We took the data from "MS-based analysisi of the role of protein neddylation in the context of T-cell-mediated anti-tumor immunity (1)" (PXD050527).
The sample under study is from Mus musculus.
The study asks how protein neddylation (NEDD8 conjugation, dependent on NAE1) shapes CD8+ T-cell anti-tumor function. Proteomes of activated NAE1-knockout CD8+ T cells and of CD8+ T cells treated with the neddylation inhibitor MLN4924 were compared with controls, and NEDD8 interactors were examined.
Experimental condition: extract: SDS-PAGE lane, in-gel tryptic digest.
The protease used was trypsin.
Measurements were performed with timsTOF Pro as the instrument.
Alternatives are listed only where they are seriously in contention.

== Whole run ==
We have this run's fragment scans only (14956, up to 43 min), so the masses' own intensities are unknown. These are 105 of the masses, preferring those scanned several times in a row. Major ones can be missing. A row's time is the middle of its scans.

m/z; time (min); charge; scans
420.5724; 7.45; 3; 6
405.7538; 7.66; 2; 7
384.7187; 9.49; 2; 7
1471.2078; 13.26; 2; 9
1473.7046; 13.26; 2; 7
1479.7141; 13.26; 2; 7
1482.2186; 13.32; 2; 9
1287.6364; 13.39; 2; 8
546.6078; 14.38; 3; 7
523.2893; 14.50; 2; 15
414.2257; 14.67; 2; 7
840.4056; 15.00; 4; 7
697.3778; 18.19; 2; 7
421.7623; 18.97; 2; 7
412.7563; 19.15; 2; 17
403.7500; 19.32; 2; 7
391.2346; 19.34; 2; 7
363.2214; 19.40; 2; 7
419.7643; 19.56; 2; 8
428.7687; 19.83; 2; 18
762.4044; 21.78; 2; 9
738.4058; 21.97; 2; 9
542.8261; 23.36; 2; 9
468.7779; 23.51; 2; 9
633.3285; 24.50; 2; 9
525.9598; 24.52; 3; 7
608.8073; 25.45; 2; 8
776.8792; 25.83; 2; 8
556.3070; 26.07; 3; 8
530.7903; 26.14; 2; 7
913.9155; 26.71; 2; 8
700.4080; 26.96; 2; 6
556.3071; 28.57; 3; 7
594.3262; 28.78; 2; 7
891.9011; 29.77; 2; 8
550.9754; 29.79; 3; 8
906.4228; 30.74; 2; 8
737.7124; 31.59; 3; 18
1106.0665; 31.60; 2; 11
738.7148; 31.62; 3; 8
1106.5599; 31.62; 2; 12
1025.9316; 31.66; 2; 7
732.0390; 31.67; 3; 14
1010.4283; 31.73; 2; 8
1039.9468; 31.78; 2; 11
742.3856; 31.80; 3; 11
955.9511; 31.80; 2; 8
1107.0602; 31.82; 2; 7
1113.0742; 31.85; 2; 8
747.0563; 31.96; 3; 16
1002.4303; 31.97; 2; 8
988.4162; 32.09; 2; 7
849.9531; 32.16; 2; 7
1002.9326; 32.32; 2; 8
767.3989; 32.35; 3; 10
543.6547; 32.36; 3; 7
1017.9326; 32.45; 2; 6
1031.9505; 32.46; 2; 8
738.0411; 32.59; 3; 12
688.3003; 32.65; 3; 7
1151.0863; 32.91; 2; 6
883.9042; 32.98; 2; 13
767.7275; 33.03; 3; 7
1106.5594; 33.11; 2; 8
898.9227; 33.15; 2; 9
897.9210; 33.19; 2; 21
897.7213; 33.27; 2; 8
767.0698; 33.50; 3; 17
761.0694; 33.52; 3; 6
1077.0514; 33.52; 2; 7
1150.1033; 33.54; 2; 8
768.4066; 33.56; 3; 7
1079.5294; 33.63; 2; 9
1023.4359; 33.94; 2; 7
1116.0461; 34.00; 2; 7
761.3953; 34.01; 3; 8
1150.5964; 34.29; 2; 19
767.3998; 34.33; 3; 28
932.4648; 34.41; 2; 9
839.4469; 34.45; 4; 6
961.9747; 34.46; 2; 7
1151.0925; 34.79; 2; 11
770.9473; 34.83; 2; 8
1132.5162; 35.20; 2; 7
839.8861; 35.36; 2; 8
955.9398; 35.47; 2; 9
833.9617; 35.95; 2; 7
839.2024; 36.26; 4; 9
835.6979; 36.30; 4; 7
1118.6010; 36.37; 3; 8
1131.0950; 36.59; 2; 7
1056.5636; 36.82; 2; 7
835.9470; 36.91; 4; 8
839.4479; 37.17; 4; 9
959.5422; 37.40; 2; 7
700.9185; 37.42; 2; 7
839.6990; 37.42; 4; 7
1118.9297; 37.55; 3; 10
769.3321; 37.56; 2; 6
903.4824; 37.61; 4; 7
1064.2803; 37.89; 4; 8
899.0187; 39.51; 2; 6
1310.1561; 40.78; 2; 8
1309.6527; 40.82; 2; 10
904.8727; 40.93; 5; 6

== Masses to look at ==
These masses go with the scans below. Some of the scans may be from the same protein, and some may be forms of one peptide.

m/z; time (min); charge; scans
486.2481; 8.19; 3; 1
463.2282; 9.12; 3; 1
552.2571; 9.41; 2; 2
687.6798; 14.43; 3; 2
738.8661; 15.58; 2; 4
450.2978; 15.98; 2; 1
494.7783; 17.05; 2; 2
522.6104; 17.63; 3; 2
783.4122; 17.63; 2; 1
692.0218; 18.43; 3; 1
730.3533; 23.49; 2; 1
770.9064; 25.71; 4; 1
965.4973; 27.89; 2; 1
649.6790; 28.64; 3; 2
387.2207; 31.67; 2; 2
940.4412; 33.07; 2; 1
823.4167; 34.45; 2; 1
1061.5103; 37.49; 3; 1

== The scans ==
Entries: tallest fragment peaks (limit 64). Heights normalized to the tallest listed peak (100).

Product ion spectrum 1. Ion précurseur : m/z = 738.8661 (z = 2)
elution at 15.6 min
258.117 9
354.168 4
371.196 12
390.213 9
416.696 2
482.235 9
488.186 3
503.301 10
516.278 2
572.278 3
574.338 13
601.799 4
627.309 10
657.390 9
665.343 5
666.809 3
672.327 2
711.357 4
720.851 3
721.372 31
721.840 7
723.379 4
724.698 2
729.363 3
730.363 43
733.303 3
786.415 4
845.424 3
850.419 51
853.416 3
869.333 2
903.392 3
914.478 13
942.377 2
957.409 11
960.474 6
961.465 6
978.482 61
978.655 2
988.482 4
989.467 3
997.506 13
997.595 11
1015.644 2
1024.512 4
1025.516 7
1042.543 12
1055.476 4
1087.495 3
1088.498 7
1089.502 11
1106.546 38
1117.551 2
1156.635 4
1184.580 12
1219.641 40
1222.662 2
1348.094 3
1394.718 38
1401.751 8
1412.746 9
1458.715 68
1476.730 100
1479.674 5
Top hit: QELQQEM[+15.9949]ALQSR
Assignment confidence: 0.99
Identified fragments:
* 354.168 = b3-NH3
* 371.196 = b3
* 390.213 = y3
* 416.696 = y7-H2O 2+
* 482.235 = b4-NH3
* 503.301 = y4
* 574.338 = y5
* 601.799 = y10-NH3 2+
* 627.309 = b5
* 721.372 = y6
* 730.363 = prec-NH3 2+
* 786.415 = y7-CH4SO
* 850.419 = y7
* 903.392 = b7
* 914.478 = y8-CH4SO
* 957.409 = b8-NH3
* 960.474 = y8-H2O
* 961.465 = y8-NH3
* 978.482 = y8
* 1042.543 = y9-CH4SO
* 1087.495 = b9
* 1088.498 = y9-H2O
* 1089.502 = y9-NH3
* 1106.546 = y9
* 1219.641 = y10
* 1476.730 = prec

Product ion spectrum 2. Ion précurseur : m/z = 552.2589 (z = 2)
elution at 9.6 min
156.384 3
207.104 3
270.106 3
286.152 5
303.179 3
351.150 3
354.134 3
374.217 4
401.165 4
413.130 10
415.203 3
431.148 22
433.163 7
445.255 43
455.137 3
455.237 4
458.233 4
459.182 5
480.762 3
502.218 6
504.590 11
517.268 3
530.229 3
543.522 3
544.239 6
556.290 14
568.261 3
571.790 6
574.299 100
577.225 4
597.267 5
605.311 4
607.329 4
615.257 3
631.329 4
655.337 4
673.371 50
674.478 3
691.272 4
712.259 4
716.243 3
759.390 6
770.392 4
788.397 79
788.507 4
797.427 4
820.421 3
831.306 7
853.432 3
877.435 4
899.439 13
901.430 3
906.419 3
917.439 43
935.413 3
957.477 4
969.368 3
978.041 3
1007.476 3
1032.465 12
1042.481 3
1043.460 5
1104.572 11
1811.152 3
Top hit: ADEDVEAAQR
Assignment confidence: 0.99
Identified fragments:
* 286.152 = y2-NH3
* 303.179 = y2
* 374.217 = y3
* 413.130 = b4-H2O
* 431.148 = b4
* 445.255 = y4
* 556.290 = y5-H2O
* 574.299 = y5
* 673.371 = y6
* 770.392 = y7-H2O
* 788.397 = y7
* 899.439 = y8-H2O
* 917.439 = y8
* 1032.465 = y9

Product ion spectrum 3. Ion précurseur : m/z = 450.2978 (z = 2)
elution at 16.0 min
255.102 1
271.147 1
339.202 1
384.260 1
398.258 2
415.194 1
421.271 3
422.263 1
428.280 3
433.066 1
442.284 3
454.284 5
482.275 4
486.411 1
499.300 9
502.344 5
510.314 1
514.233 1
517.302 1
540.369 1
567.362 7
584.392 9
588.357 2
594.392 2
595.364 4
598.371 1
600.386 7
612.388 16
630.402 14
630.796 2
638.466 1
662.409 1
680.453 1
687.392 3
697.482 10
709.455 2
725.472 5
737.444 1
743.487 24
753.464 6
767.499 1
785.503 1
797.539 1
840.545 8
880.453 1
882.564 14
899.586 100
Top hit: RLQTLLR
Assignment confidence: 0.99
Identified fragments:
* 384.260 = y3-NH3
* 398.258 = b3
* 482.275 = b4-NH3
* 499.300 = b4
* 502.344 = y4
* 584.392 = a5
* 595.364 = b5-NH3
* 612.388 = b5
* 630.402 = y5
* 697.482 = a6
* 725.472 = b6
* 743.487 = y6
* 899.586 = prec

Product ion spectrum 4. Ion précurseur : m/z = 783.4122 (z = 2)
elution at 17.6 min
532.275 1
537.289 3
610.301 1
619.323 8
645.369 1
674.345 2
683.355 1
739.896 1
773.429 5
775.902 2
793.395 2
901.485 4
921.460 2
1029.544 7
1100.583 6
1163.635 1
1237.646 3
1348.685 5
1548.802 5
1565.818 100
Top hit: SLQHAQQQLEEVR
Assignment confidence: 0.99
Identified fragments:
* 532.275 = y4
* 537.289 = b5
* 619.323 = y10 2+
* 645.369 = y5
* 674.345 = y11-H2O 2+
* 683.355 = y11 2+
* 739.896 = y12 2+
* 773.429 = y6
* 793.395 = b7
* 901.485 = y7
* 921.460 = b8
* 1029.544 = y8
* 1100.583 = y9
* 1237.646 = y10
* 1348.685 = y11-NH3
* 1565.818 = prec

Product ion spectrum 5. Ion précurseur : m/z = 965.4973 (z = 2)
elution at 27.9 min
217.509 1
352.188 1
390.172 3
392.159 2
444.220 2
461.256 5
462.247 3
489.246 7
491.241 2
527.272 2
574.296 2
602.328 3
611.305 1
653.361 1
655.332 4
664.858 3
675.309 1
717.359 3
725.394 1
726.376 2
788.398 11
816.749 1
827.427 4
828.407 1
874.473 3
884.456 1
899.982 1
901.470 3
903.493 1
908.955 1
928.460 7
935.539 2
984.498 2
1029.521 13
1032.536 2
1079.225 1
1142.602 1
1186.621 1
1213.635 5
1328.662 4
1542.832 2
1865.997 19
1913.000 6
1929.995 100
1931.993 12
Top hit: IM[+15.9949]EVIDAITTTAQSHQR
Assignment confidence: 0.99
Identified fragments:
* 390.172 = b3
* 489.246 = b4
* 527.272 = y4
* 602.328 = b5
* 653.361 = b6-CH4SO
* 655.332 = y5
* 717.359 = b6
* 726.376 = y6
* 788.398 = b7
* 827.427 = y7
* 901.470 = b8
* 908.955 = y16 2+
* 928.460 = y8
* 984.498 = b9-H2O
* 1029.521 = y9
* 1142.602 = y10
* 1186.621 = b11-H2O
* 1213.635 = y11
* 1328.662 = y12
* 1929.995 = prec

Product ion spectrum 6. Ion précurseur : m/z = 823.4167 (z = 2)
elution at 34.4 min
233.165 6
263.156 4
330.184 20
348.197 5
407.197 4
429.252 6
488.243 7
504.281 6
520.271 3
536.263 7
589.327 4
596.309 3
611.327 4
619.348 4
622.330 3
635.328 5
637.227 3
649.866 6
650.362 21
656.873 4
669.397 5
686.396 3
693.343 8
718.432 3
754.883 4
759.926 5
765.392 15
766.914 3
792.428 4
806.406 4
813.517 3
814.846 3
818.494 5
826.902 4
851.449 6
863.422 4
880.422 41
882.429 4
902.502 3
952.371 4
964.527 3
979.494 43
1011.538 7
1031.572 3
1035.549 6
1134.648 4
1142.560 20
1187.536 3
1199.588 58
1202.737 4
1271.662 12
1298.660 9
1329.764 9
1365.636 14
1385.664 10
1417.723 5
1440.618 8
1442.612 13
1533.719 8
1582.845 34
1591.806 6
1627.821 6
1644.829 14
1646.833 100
Top hit: FISVGYVDDTQFVR
Assignment confidence: 0.95
Identified fragments:
* 233.165 = a2
* 330.184 = b3-H2O
* 348.197 = b3
* 407.197 = internal SVGY
* 429.252 = b4-H2O
* 504.281 = b5
* 650.362 = y5
* 693.343 = y12 2+
* 765.392 = y6
* 863.422 = b8-H2O
* 880.422 = y7
* 979.494 = y8
* 1142.560 = y9
* 1199.588 = y10
* 1298.660 = y11
* 1385.664 = y12

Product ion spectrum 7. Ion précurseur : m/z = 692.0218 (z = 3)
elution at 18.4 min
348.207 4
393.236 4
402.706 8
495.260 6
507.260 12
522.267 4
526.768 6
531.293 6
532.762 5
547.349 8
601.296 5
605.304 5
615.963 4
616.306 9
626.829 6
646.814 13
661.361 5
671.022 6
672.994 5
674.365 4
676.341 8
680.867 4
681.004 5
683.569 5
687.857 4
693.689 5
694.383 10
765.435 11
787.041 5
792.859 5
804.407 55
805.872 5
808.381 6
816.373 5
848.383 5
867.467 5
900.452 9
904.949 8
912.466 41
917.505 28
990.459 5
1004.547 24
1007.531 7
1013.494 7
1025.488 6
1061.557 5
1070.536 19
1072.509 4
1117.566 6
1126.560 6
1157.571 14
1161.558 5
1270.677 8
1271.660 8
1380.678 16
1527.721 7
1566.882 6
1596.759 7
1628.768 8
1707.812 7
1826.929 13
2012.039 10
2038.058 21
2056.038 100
Top hit: LPHAGEAQLSGTM[+15.9949]AM[+15.9949]TVVTK
Assignment confidence: 0.99
Identified fragments:
* 348.207 = b3
* 402.706 = b8 2+
* 507.260 = y9 2+
* 522.267 = b11-H2O 2+
* 526.768 = y10-H2O 2+
* 547.349 = y5
* 605.304 = b6
* 626.829 = y12-H2O 2+
* 646.814 = b13-NH3 2+
* 676.341 = b7
* 694.383 = y6
* 765.435 = y7
* 804.407 = b8
* 805.872 = b16-H2O 2+
* 900.452 = b9-NH3
* 904.949 = b18-H2O 2+
* 912.466 = y8
* 917.505 = b9
* 1004.547 = b10
* 1013.494 = y9
* 1061.557 = b11
* 1070.536 = y10
* 1157.571 = y11
* 1270.677 = y12
* 1380.678 = b14
* 1527.721 = b15
* 1628.768 = b16
* 1826.929 = b18

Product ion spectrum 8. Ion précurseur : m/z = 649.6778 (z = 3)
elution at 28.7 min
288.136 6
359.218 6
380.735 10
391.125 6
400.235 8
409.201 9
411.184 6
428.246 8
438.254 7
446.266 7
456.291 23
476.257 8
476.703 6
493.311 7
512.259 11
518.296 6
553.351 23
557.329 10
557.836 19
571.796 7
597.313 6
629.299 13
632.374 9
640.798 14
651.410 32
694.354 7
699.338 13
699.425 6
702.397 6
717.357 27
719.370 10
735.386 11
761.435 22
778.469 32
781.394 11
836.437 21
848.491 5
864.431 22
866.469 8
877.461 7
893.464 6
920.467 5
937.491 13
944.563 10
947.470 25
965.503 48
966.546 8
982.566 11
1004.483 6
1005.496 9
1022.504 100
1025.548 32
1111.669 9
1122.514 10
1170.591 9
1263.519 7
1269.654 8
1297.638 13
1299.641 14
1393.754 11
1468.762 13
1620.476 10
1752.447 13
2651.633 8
Top hit: RPTTSSSFTGFQPPPLAR
Assignment confidence: 0.90
Identified fragments:
* 438.254 = b4-H2O
* 456.291 = y4
* 553.351 = y5
* 640.798 = b12-NH3 2+
* 694.354 = y13-NH3 2+
* 699.338 = b7-H2O
* 717.357 = b7
* 761.435 = y7-NH3
* 778.469 = y7
* 836.437 = a8
* 864.431 = b8
* 947.470 = b9-H2O
* 982.566 = y9
* 1004.483 = b10-H2O
* 1005.496 = b10-NH3
* 1022.504 = b10
* 1297.638 = b12

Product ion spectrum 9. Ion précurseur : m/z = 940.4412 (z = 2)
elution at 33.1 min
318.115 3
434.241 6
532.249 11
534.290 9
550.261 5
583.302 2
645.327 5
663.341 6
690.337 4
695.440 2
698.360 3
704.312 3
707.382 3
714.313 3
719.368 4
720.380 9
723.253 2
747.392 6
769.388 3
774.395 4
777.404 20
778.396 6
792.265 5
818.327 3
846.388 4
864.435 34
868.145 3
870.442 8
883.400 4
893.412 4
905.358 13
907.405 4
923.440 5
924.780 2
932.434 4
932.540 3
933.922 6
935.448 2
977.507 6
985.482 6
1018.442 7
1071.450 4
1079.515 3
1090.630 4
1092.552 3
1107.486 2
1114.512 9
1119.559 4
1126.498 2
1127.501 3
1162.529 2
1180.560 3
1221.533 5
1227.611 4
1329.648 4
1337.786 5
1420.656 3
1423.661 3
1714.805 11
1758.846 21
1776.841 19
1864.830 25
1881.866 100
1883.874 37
Top hit: not identified

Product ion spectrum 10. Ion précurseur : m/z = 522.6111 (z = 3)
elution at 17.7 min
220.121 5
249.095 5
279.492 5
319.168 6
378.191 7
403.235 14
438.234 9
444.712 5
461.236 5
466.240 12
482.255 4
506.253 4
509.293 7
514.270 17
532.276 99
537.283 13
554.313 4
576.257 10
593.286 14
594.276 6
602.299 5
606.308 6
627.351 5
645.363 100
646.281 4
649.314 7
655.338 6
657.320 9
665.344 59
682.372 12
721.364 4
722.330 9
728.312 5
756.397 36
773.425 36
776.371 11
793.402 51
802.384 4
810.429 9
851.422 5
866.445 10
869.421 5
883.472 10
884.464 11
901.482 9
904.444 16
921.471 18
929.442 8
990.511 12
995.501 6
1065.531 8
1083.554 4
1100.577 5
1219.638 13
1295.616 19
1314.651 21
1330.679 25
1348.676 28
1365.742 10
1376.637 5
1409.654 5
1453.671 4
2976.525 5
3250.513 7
The same neutral mass as scan 4, in a different charge state and at about the same time. The peaks in common include scan 4's b5, b7, b8, y4, y5, y6, y7 and y9.
Top hit: SLQHAQQQLEEVR
Assignment confidence: 0.99
Identified fragments:
* 403.235 = y3
* 461.236 = b8 2+
* 466.240 = b4
* 514.270 = y4-H2O
* 532.276 = y4
* 537.283 = b5
* 627.351 = y5-H2O
* 645.363 = y5
* 665.344 = b6
* 756.397 = y6-NH3
* 773.425 = y6
* 776.371 = b7-NH3
* 793.402 = b7
* 883.472 = y7-H2O
* 884.464 = y7-NH3
* 901.482 = y7
* 904.444 = b8-NH3
* 921.471 = b8
* 1083.554 = y9-NH3
* 1100.577 = y9
* 1219.638 = y10-H2O
* 1348.676 = y11-NH3

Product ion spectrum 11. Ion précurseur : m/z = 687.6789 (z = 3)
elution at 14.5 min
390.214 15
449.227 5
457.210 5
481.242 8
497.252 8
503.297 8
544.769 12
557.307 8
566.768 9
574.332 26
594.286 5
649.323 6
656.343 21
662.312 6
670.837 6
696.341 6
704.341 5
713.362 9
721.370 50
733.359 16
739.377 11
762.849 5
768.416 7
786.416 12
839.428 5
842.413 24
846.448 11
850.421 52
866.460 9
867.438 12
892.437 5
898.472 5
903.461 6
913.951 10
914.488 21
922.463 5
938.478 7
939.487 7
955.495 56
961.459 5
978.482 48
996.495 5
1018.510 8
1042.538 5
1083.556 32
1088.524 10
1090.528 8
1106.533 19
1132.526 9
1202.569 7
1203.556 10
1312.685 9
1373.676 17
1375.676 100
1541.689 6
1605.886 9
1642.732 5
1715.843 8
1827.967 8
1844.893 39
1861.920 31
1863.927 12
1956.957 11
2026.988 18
Against scan 1, this peptide measures about 584.30 Da heavier. Recurring here: that scan's y3, y4, y5, y6, y7, y8 and y9. Moved by the same mass: scan 1's b3 to 955.495 (b8 here).
Top hit: AQQEKQELQQEM[+15.9949]ALQSR
Assignment confidence: 0.99
Identified fragments:
* 390.214 = y3
* 457.210 = b4
* 503.297 = y4
* 544.769 = y9-H2O 2+
* 557.307 = y5-NH3
* 574.332 = y5
* 662.312 = b11-NH3 2+
* 670.837 = b11 2+
* 696.341 = b6-NH3
* 704.341 = y6-NH3
* 713.362 = b6
* 721.370 = y6
* 786.416 = y7-CH4SO
* 842.413 = b7
* 850.421 = y7
* 867.438 = y14 2+
* 922.463 = y15-H2O 2+
* 938.478 = b8-NH3
* 939.487 = b8-NH3 iso1
* 955.495 = b8
* 961.459 = y8-NH3
* 978.482 = y8
* 1042.538 = y9-CH4SO
* 1083.556 = b9
* 1088.524 = y9-H2O
* 1106.533 = y9
* 1202.569 = y10-NH3
* 1541.689 = b13-NH3
* 1715.843 = y14-H2O
* 1844.893 = y15-NH3
* 1861.920 = y15

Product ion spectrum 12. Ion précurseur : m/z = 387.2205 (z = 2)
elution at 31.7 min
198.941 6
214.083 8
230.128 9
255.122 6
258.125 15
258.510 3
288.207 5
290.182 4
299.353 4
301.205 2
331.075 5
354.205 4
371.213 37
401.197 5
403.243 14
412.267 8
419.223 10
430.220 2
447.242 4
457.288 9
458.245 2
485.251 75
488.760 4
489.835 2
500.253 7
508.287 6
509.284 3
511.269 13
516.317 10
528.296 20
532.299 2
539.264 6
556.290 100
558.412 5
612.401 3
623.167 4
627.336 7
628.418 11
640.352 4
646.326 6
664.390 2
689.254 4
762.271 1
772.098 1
Top hit: AWLQAGK
Assignment confidence: 0.70
Identified fragments:
* 230.128 = a2
* 258.125 = b2
* 371.213 = b3
* 516.317 = y5
* 627.336 = b6

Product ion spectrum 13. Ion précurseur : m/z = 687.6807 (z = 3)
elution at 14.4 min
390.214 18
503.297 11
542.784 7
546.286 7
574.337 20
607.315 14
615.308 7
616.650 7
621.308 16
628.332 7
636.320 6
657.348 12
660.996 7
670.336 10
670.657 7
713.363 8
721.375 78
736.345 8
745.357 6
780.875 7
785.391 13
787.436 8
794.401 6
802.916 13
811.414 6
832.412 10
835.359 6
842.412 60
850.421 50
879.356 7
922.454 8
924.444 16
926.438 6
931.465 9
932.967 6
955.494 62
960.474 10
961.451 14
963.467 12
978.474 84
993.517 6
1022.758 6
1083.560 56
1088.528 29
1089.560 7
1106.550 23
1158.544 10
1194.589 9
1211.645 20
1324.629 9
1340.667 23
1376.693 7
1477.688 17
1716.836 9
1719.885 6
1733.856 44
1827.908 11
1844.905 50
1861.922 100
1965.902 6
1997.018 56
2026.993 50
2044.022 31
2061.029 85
Same precursor as scan 11 and at about the same time. Shared peaks include scan 11's y3, y4, y5, y6, y7, y8, y9 and y15.
Top hit: AQQEKQELQQEM[+15.9949]ALQSR
Assignment confidence: 0.99
Identified fragments:
* 390.214 = y3
* 503.297 = y4
* 574.337 = y5
* 713.363 = b6
* 721.375 = y6
* 794.401 = y13-NH3 2+
* 802.916 = y13 2+
* 832.412 = y7-H2O
* 842.412 = b7
* 850.421 = y7
* 922.454 = y15-H2O 2+
* 931.465 = y15 2+
* 955.494 = b8
* 960.474 = y8-H2O
* 961.451 = y8-NH3
* 978.474 = y8
* 1083.560 = b9
* 1088.528 = y9-H2O
* 1106.550 = y9
* 1194.589 = b10-NH3
* 1340.667 = b11
* 1716.836 = y14-NH3
* 1733.856 = y14
* 1844.905 = y15-NH3
* 1861.922 = y15
* 2061.029 = prec

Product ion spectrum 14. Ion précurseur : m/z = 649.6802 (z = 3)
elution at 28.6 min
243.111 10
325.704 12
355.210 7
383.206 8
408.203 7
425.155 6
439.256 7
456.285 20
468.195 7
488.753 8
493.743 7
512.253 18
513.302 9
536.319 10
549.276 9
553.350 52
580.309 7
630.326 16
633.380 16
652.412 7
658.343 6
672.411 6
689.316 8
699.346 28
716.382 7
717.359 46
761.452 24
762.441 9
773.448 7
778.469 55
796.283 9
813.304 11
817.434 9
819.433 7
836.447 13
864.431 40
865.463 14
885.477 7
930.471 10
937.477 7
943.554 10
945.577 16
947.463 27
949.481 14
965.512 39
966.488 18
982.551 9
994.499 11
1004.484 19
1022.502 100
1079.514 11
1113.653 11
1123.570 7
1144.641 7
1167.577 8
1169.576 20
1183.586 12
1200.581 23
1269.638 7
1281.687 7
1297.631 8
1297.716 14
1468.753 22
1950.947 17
The same precursor as scan 8 and at about the same time. The peaks in common include scan 8's b7, b8, b10, b12, y5, y7 and y9.
Top hit: RPTTSSSFTGFQPPPLAR
Assignment confidence: 0.99
Identified fragments:
* 325.704 = y6 2+
* 355.210 = b3
* 536.319 = y5-NH3
* 553.350 = y5
* 630.326 = b6
* 633.380 = y6-NH3
* 689.316 = b13-NH3 2+
* 699.346 = b7-H2O
* 717.359 = b7
* 761.452 = y7-NH3
* 778.469 = y7
* 864.431 = b8
* 947.463 = b9-H2O
* 965.512 = y9-NH3
* 982.551 = y9
* 994.499 = a10
* 1004.484 = b10-H2O
* 1022.502 = b10
* 1169.576 = b11
* 1269.638 = a12
* 1297.631 = b12

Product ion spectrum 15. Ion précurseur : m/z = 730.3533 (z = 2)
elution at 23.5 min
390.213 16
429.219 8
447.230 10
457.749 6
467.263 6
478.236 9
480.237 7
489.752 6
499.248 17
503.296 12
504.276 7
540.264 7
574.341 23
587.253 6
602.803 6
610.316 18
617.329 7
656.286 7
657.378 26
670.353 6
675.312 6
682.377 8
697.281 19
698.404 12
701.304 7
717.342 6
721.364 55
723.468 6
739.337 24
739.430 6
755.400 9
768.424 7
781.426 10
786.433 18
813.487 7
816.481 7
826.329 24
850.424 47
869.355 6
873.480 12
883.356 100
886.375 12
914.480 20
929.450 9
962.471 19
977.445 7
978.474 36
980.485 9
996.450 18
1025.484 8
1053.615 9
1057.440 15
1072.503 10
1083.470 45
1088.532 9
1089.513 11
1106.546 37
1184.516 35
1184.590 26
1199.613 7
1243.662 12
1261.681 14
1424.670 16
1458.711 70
Against scan 1, the neutral mass is about 17.03 Da lighter. Shared peaks include that scan's y3, y4, y5, y6, y7, y8 and y9. Shifted by that mass: that scan's b7 to 886.375.
Top hit: [-17.0265]-QELQQEM[+15.9949]ALQSR
Assignment confidence: 0.99
Identified fragments:
* 390.213 = y3
* 489.752 = y8 2+
* 503.296 = y4
* 574.341 = y5
* 610.316 = y10 2+
* 657.378 = y6-CH4SO
* 721.364 = y6
* 739.337 = b6
* 850.424 = y7
* 869.355 = b7-NH3
* 886.375 = b7
* 914.480 = y8-CH4SO
* 978.474 = y8
* 1088.532 = y9-H2O
* 1089.513 = y9-NH3
* 1106.546 = y9

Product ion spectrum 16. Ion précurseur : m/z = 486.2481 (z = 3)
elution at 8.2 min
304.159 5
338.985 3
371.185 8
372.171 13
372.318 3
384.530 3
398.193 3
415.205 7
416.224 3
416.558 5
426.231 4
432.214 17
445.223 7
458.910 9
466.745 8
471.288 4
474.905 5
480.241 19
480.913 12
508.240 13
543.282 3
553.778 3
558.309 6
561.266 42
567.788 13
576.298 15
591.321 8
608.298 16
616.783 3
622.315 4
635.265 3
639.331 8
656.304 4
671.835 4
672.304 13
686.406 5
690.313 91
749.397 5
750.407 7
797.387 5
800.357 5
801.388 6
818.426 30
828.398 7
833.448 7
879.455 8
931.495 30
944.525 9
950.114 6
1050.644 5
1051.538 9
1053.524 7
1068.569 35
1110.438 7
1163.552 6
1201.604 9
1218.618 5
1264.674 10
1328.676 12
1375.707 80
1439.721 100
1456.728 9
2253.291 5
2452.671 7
Top hit: QLM[+15.9949]HLKEEQER
Assignment confidence: 0.99
Identified fragments:
* 304.159 = y2
* 432.214 = y3
* 480.241 = prec-H2O 3+
* 508.240 = b4-H2O
* 561.266 = y4
* 576.298 = y9-CH4SO 2+
* 608.298 = y9 2+
* 622.315 = b5-NH3
* 639.331 = b5
* 672.304 = y5-H2O
* 690.313 = y5
* 750.407 = b6-NH3
* 801.388 = y6-NH3
* 879.455 = b7-NH3
* 931.495 = y7
* 1051.538 = y8-NH3
* 1068.569 = y8
* 1218.618 = b10-CH4SO
* 1264.674 = y10-CH4SO
* 1328.676 = y10
* 1456.728 = prec

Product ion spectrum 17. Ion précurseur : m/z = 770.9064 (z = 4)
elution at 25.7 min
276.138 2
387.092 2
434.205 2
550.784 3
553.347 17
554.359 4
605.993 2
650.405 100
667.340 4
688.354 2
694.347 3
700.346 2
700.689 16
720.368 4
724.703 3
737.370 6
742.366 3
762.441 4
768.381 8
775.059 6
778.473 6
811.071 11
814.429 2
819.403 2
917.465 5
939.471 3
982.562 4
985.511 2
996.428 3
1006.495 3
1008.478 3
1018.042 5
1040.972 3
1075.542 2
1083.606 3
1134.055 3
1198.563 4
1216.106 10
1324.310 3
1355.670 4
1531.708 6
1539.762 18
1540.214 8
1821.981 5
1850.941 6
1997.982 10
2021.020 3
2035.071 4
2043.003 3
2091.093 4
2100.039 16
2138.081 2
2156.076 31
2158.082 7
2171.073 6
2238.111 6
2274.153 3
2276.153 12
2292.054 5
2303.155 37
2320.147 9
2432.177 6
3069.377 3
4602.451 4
Compared with scan 14, this peptide measures about 1133.58 Da heavier. Recurring here: scan 14's y5, y7 and y9. Moved by the same mass: that scan's b7 to 1850.941 (b17 here), b8 to 1997.982 (b18 here), b10 to 2156.076 (b20 here), b11 to 2303.155 (b21 here).
Top hit: LM[+15.9949]HPIEPGDKRPTTSSSFTGFQPPPLAR
Assignment confidence: 0.90
Identified fragments:
* 276.138 = internal FQ
* 434.205 = internal TGFQ
* 553.347 = y5
* 650.405 = y6
* 694.347 = y13-NH3 2+
* 700.346 = b19 3+
* 737.370 = b6
* 768.381 = b21 3+
* 778.473 = y7
* 811.071 = b22 3+
* 917.465 = b17-NH3 2+
* 982.562 = y9
* 1006.495 = b9
* 1083.606 = y10
* 1216.106 = b22 2+
* 1850.941 = b17
* 1997.982 = b18
* 2138.081 = b20-H2O
* 2156.076 = b20
* 2303.155 = b21

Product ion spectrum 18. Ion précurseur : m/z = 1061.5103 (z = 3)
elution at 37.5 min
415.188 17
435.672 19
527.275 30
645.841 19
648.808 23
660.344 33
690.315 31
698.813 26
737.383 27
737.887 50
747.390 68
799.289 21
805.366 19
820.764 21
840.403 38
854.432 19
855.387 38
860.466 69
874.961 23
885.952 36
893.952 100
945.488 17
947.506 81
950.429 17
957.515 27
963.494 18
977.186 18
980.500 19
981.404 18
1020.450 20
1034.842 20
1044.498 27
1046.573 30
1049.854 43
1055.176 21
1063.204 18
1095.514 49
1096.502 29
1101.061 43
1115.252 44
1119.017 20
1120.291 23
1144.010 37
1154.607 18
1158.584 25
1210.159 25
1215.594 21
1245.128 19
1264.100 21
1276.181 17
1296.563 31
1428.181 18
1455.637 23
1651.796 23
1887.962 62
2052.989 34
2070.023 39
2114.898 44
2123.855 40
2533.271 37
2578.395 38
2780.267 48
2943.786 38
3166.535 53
Top hit: MGM[+31.9898]EAVM[+15.9949]ALLEATPDTPAC[+57.0215]VVSLSGNQSVR
Assignment confidence: 0.25
Not ruled out: M[+31.9898]GMEAVM[+15.9949]ALLEATPDTPAC[+57.0215]VVSLSGNQSVR, 0.05
Identified fragments under the best match:
* 415.188 = internal TPDT
* 660.344 = y6
* 737.383 = y14 2+
* 747.390 = y7
* 860.466 = y8
* 893.952 = y17 2+
* 947.506 = y9
* 1044.498 = y20 2+
* 1046.573 = y10
* 1095.514 = b10
* 1101.061 = y21 2+
* 1887.962 = y18
* 2070.023 = y20-H2O

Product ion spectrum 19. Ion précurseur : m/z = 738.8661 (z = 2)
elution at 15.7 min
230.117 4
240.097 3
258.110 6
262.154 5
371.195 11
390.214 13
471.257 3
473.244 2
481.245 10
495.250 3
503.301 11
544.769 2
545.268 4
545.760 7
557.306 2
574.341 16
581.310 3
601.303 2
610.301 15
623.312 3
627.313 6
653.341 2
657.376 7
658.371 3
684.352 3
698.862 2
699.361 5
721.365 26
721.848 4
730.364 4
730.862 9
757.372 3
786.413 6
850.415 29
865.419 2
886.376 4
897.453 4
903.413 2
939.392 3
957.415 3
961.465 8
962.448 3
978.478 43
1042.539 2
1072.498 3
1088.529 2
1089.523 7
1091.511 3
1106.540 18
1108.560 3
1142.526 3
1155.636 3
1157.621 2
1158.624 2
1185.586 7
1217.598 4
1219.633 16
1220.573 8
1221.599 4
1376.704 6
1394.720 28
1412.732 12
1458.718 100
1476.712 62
The same precursor as scan 1 and at about the same time. Shared peaks include scan 1's y3, y4, y5, y6, y7, y8, y9 and y10.
Top hit: QELQQEM[+15.9949]ALQSR
Assignment confidence: 0.99
Identified fragments:
* 230.117 = a2
* 240.097 = b2-H2O
* 258.110 = b2
* 262.154 = y2
* 371.195 = b3
* 390.214 = y3
* 481.245 = b4-H2O
* 503.301 = y4
* 544.769 = y9-H2O 2+
* 545.268 = y9-NH3 2+
* 557.306 = y5-NH3
* 574.341 = y5
* 601.303 = y10-H2O 2+
* 610.301 = y10 2+
* 627.313 = b5
* 657.376 = y6-CH4SO
* 721.365 = y6
* 730.364 = prec-NH3 2+
* 850.415 = y7
* 886.376 = b7-NH3
* 903.413 = b7
* 957.415 = b8-NH3
* 961.465 = y8-NH3
* 978.478 = y8
* 1042.539 = y9-CH4SO
* 1088.529 = y9-H2O
* 1089.523 = y9-NH3
* 1106.540 = y9
* 1219.633 = y10

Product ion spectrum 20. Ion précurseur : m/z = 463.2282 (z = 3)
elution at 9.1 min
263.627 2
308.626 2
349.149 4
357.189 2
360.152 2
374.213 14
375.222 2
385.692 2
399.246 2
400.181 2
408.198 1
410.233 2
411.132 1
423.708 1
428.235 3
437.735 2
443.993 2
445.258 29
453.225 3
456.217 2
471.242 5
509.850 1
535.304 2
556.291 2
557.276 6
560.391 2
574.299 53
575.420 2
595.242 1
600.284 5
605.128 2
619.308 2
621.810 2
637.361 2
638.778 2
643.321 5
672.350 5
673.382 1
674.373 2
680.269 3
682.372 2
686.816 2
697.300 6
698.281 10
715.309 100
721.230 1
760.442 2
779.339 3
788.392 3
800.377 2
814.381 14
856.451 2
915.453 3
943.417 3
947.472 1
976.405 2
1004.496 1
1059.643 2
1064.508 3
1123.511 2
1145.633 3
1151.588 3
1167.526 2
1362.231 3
Against scan 2, this peptide measures about 284.16 Da heavier. The peaks in common include scan 2's y3, y4, y5, y6 and y7. Shifted by that mass: scan 2's b4 to 715.309 (b6 here).
Top hit: QRADEDVEAAQR
Assignment confidence: 0.90
Identified fragments:
* 349.149 = b6-H2O 2+
* 357.189 = y3-NH3
* 374.213 = y3
* 385.692 = y7-H2O 2+
* 428.235 = y4-NH3
* 445.258 = y4
* 453.225 = b4-H2O
* 471.242 = b4
* 556.291 = y5-H2O
* 557.276 = y5-NH3
* 574.299 = y5
* 600.284 = b5
* 673.382 = y6
* 697.300 = b6-H2O
* 698.281 = b6-NH3
* 715.309 = b6
* 788.392 = y7
* 814.381 = b7
* 943.417 = b8

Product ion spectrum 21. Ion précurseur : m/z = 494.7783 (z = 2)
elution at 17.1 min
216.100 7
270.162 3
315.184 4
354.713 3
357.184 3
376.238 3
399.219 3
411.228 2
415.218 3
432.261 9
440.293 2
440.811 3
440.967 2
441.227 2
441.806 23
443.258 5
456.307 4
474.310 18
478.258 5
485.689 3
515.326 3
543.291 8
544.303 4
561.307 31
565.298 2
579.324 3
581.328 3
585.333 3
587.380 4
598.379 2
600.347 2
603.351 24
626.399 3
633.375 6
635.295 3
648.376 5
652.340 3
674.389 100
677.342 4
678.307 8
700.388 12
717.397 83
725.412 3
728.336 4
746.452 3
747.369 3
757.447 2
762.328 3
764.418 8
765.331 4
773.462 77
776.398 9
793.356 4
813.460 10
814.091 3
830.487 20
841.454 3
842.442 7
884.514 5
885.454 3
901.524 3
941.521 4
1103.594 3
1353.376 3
Top hit: SQVIEGISR
Assignment confidence: 0.85
Identified fragments:
* 216.100 = b2
* 411.228 = b4-NH3
* 432.261 = y4
* 543.291 = y5-H2O
* 561.307 = y5
* 674.389 = y6
* 773.462 = y7
* 901.524 = y8
Likely co-fragmented peptide: SAINEVVTR [z=2] - y4 474.310, y5 603.351, y6 717.397, y7 830.487

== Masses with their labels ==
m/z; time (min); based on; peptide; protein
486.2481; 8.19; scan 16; QLM[+15.9949]HLKEEQER; Def6
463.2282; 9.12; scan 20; QRADEDVEAAQR; Def6
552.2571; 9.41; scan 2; ADEDVEAAQR; Def6
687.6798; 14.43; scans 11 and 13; AQQEKQELQQEM[+15.9949]ALQSR; Def6
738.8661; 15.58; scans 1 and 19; QELQQEM[+15.9949]ALQSR; Def6
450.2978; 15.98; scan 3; RLQTLLR; Wdr26
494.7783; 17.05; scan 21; SQVIEGISR; Pacs1
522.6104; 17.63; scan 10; SLQHAQQQLEEVR; Def6
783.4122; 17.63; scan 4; SLQHAQQQLEEVR; Def6
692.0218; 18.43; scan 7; LPHAGEAQLSGTM[+15.9949]AM[+15.9949]TVVTK; Pacs1
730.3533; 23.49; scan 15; [-17.0265]-QELQQEM[+15.9949]ALQSR; Def6
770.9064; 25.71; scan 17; LM[+15.9949]HPIEPGDKRPTTSSSFTGFQPPPLAR; Def6
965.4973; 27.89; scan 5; IM[+15.9949]EVIDAITTTAQSHQR; Pfkl
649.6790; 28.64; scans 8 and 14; RPTTSSSFTGFQPPPLAR; Def6
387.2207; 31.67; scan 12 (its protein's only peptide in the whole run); AWLQAGK (uncertain); Sh3tc1, if the peptide is right (rests on one peptide)
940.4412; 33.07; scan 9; unlabelled; -
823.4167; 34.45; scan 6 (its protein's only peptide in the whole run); FISVGYVDDTQFVR; H2-Q7 (or a close relative) (rests on one peptide)
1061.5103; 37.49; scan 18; MGM[+31.9898]EAVM[+15.9949]ALLEATPDTPAC[+57.0215]VVSLSGNQSVR (only a guess); Pfkl, if the peptide is right

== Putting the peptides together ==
- Scans 1, 2, 4, 8, 10, 11, 13, 14, 15, 16, 17, 19 and 20: 8 peptides of Differentially expressed in FDCP 6 (Def6, Q8C2K1). These scans cover residues 472-482, 487-516, 520-531 and 550-577 of its 630 residues.
- Scans 7 and 21: 2 peptides of Phosphofurin acidic cluster sorting protein 1 (Pacs1, Q8K212). These scans cover residues 859-878 and 902-910 of its 961 residues.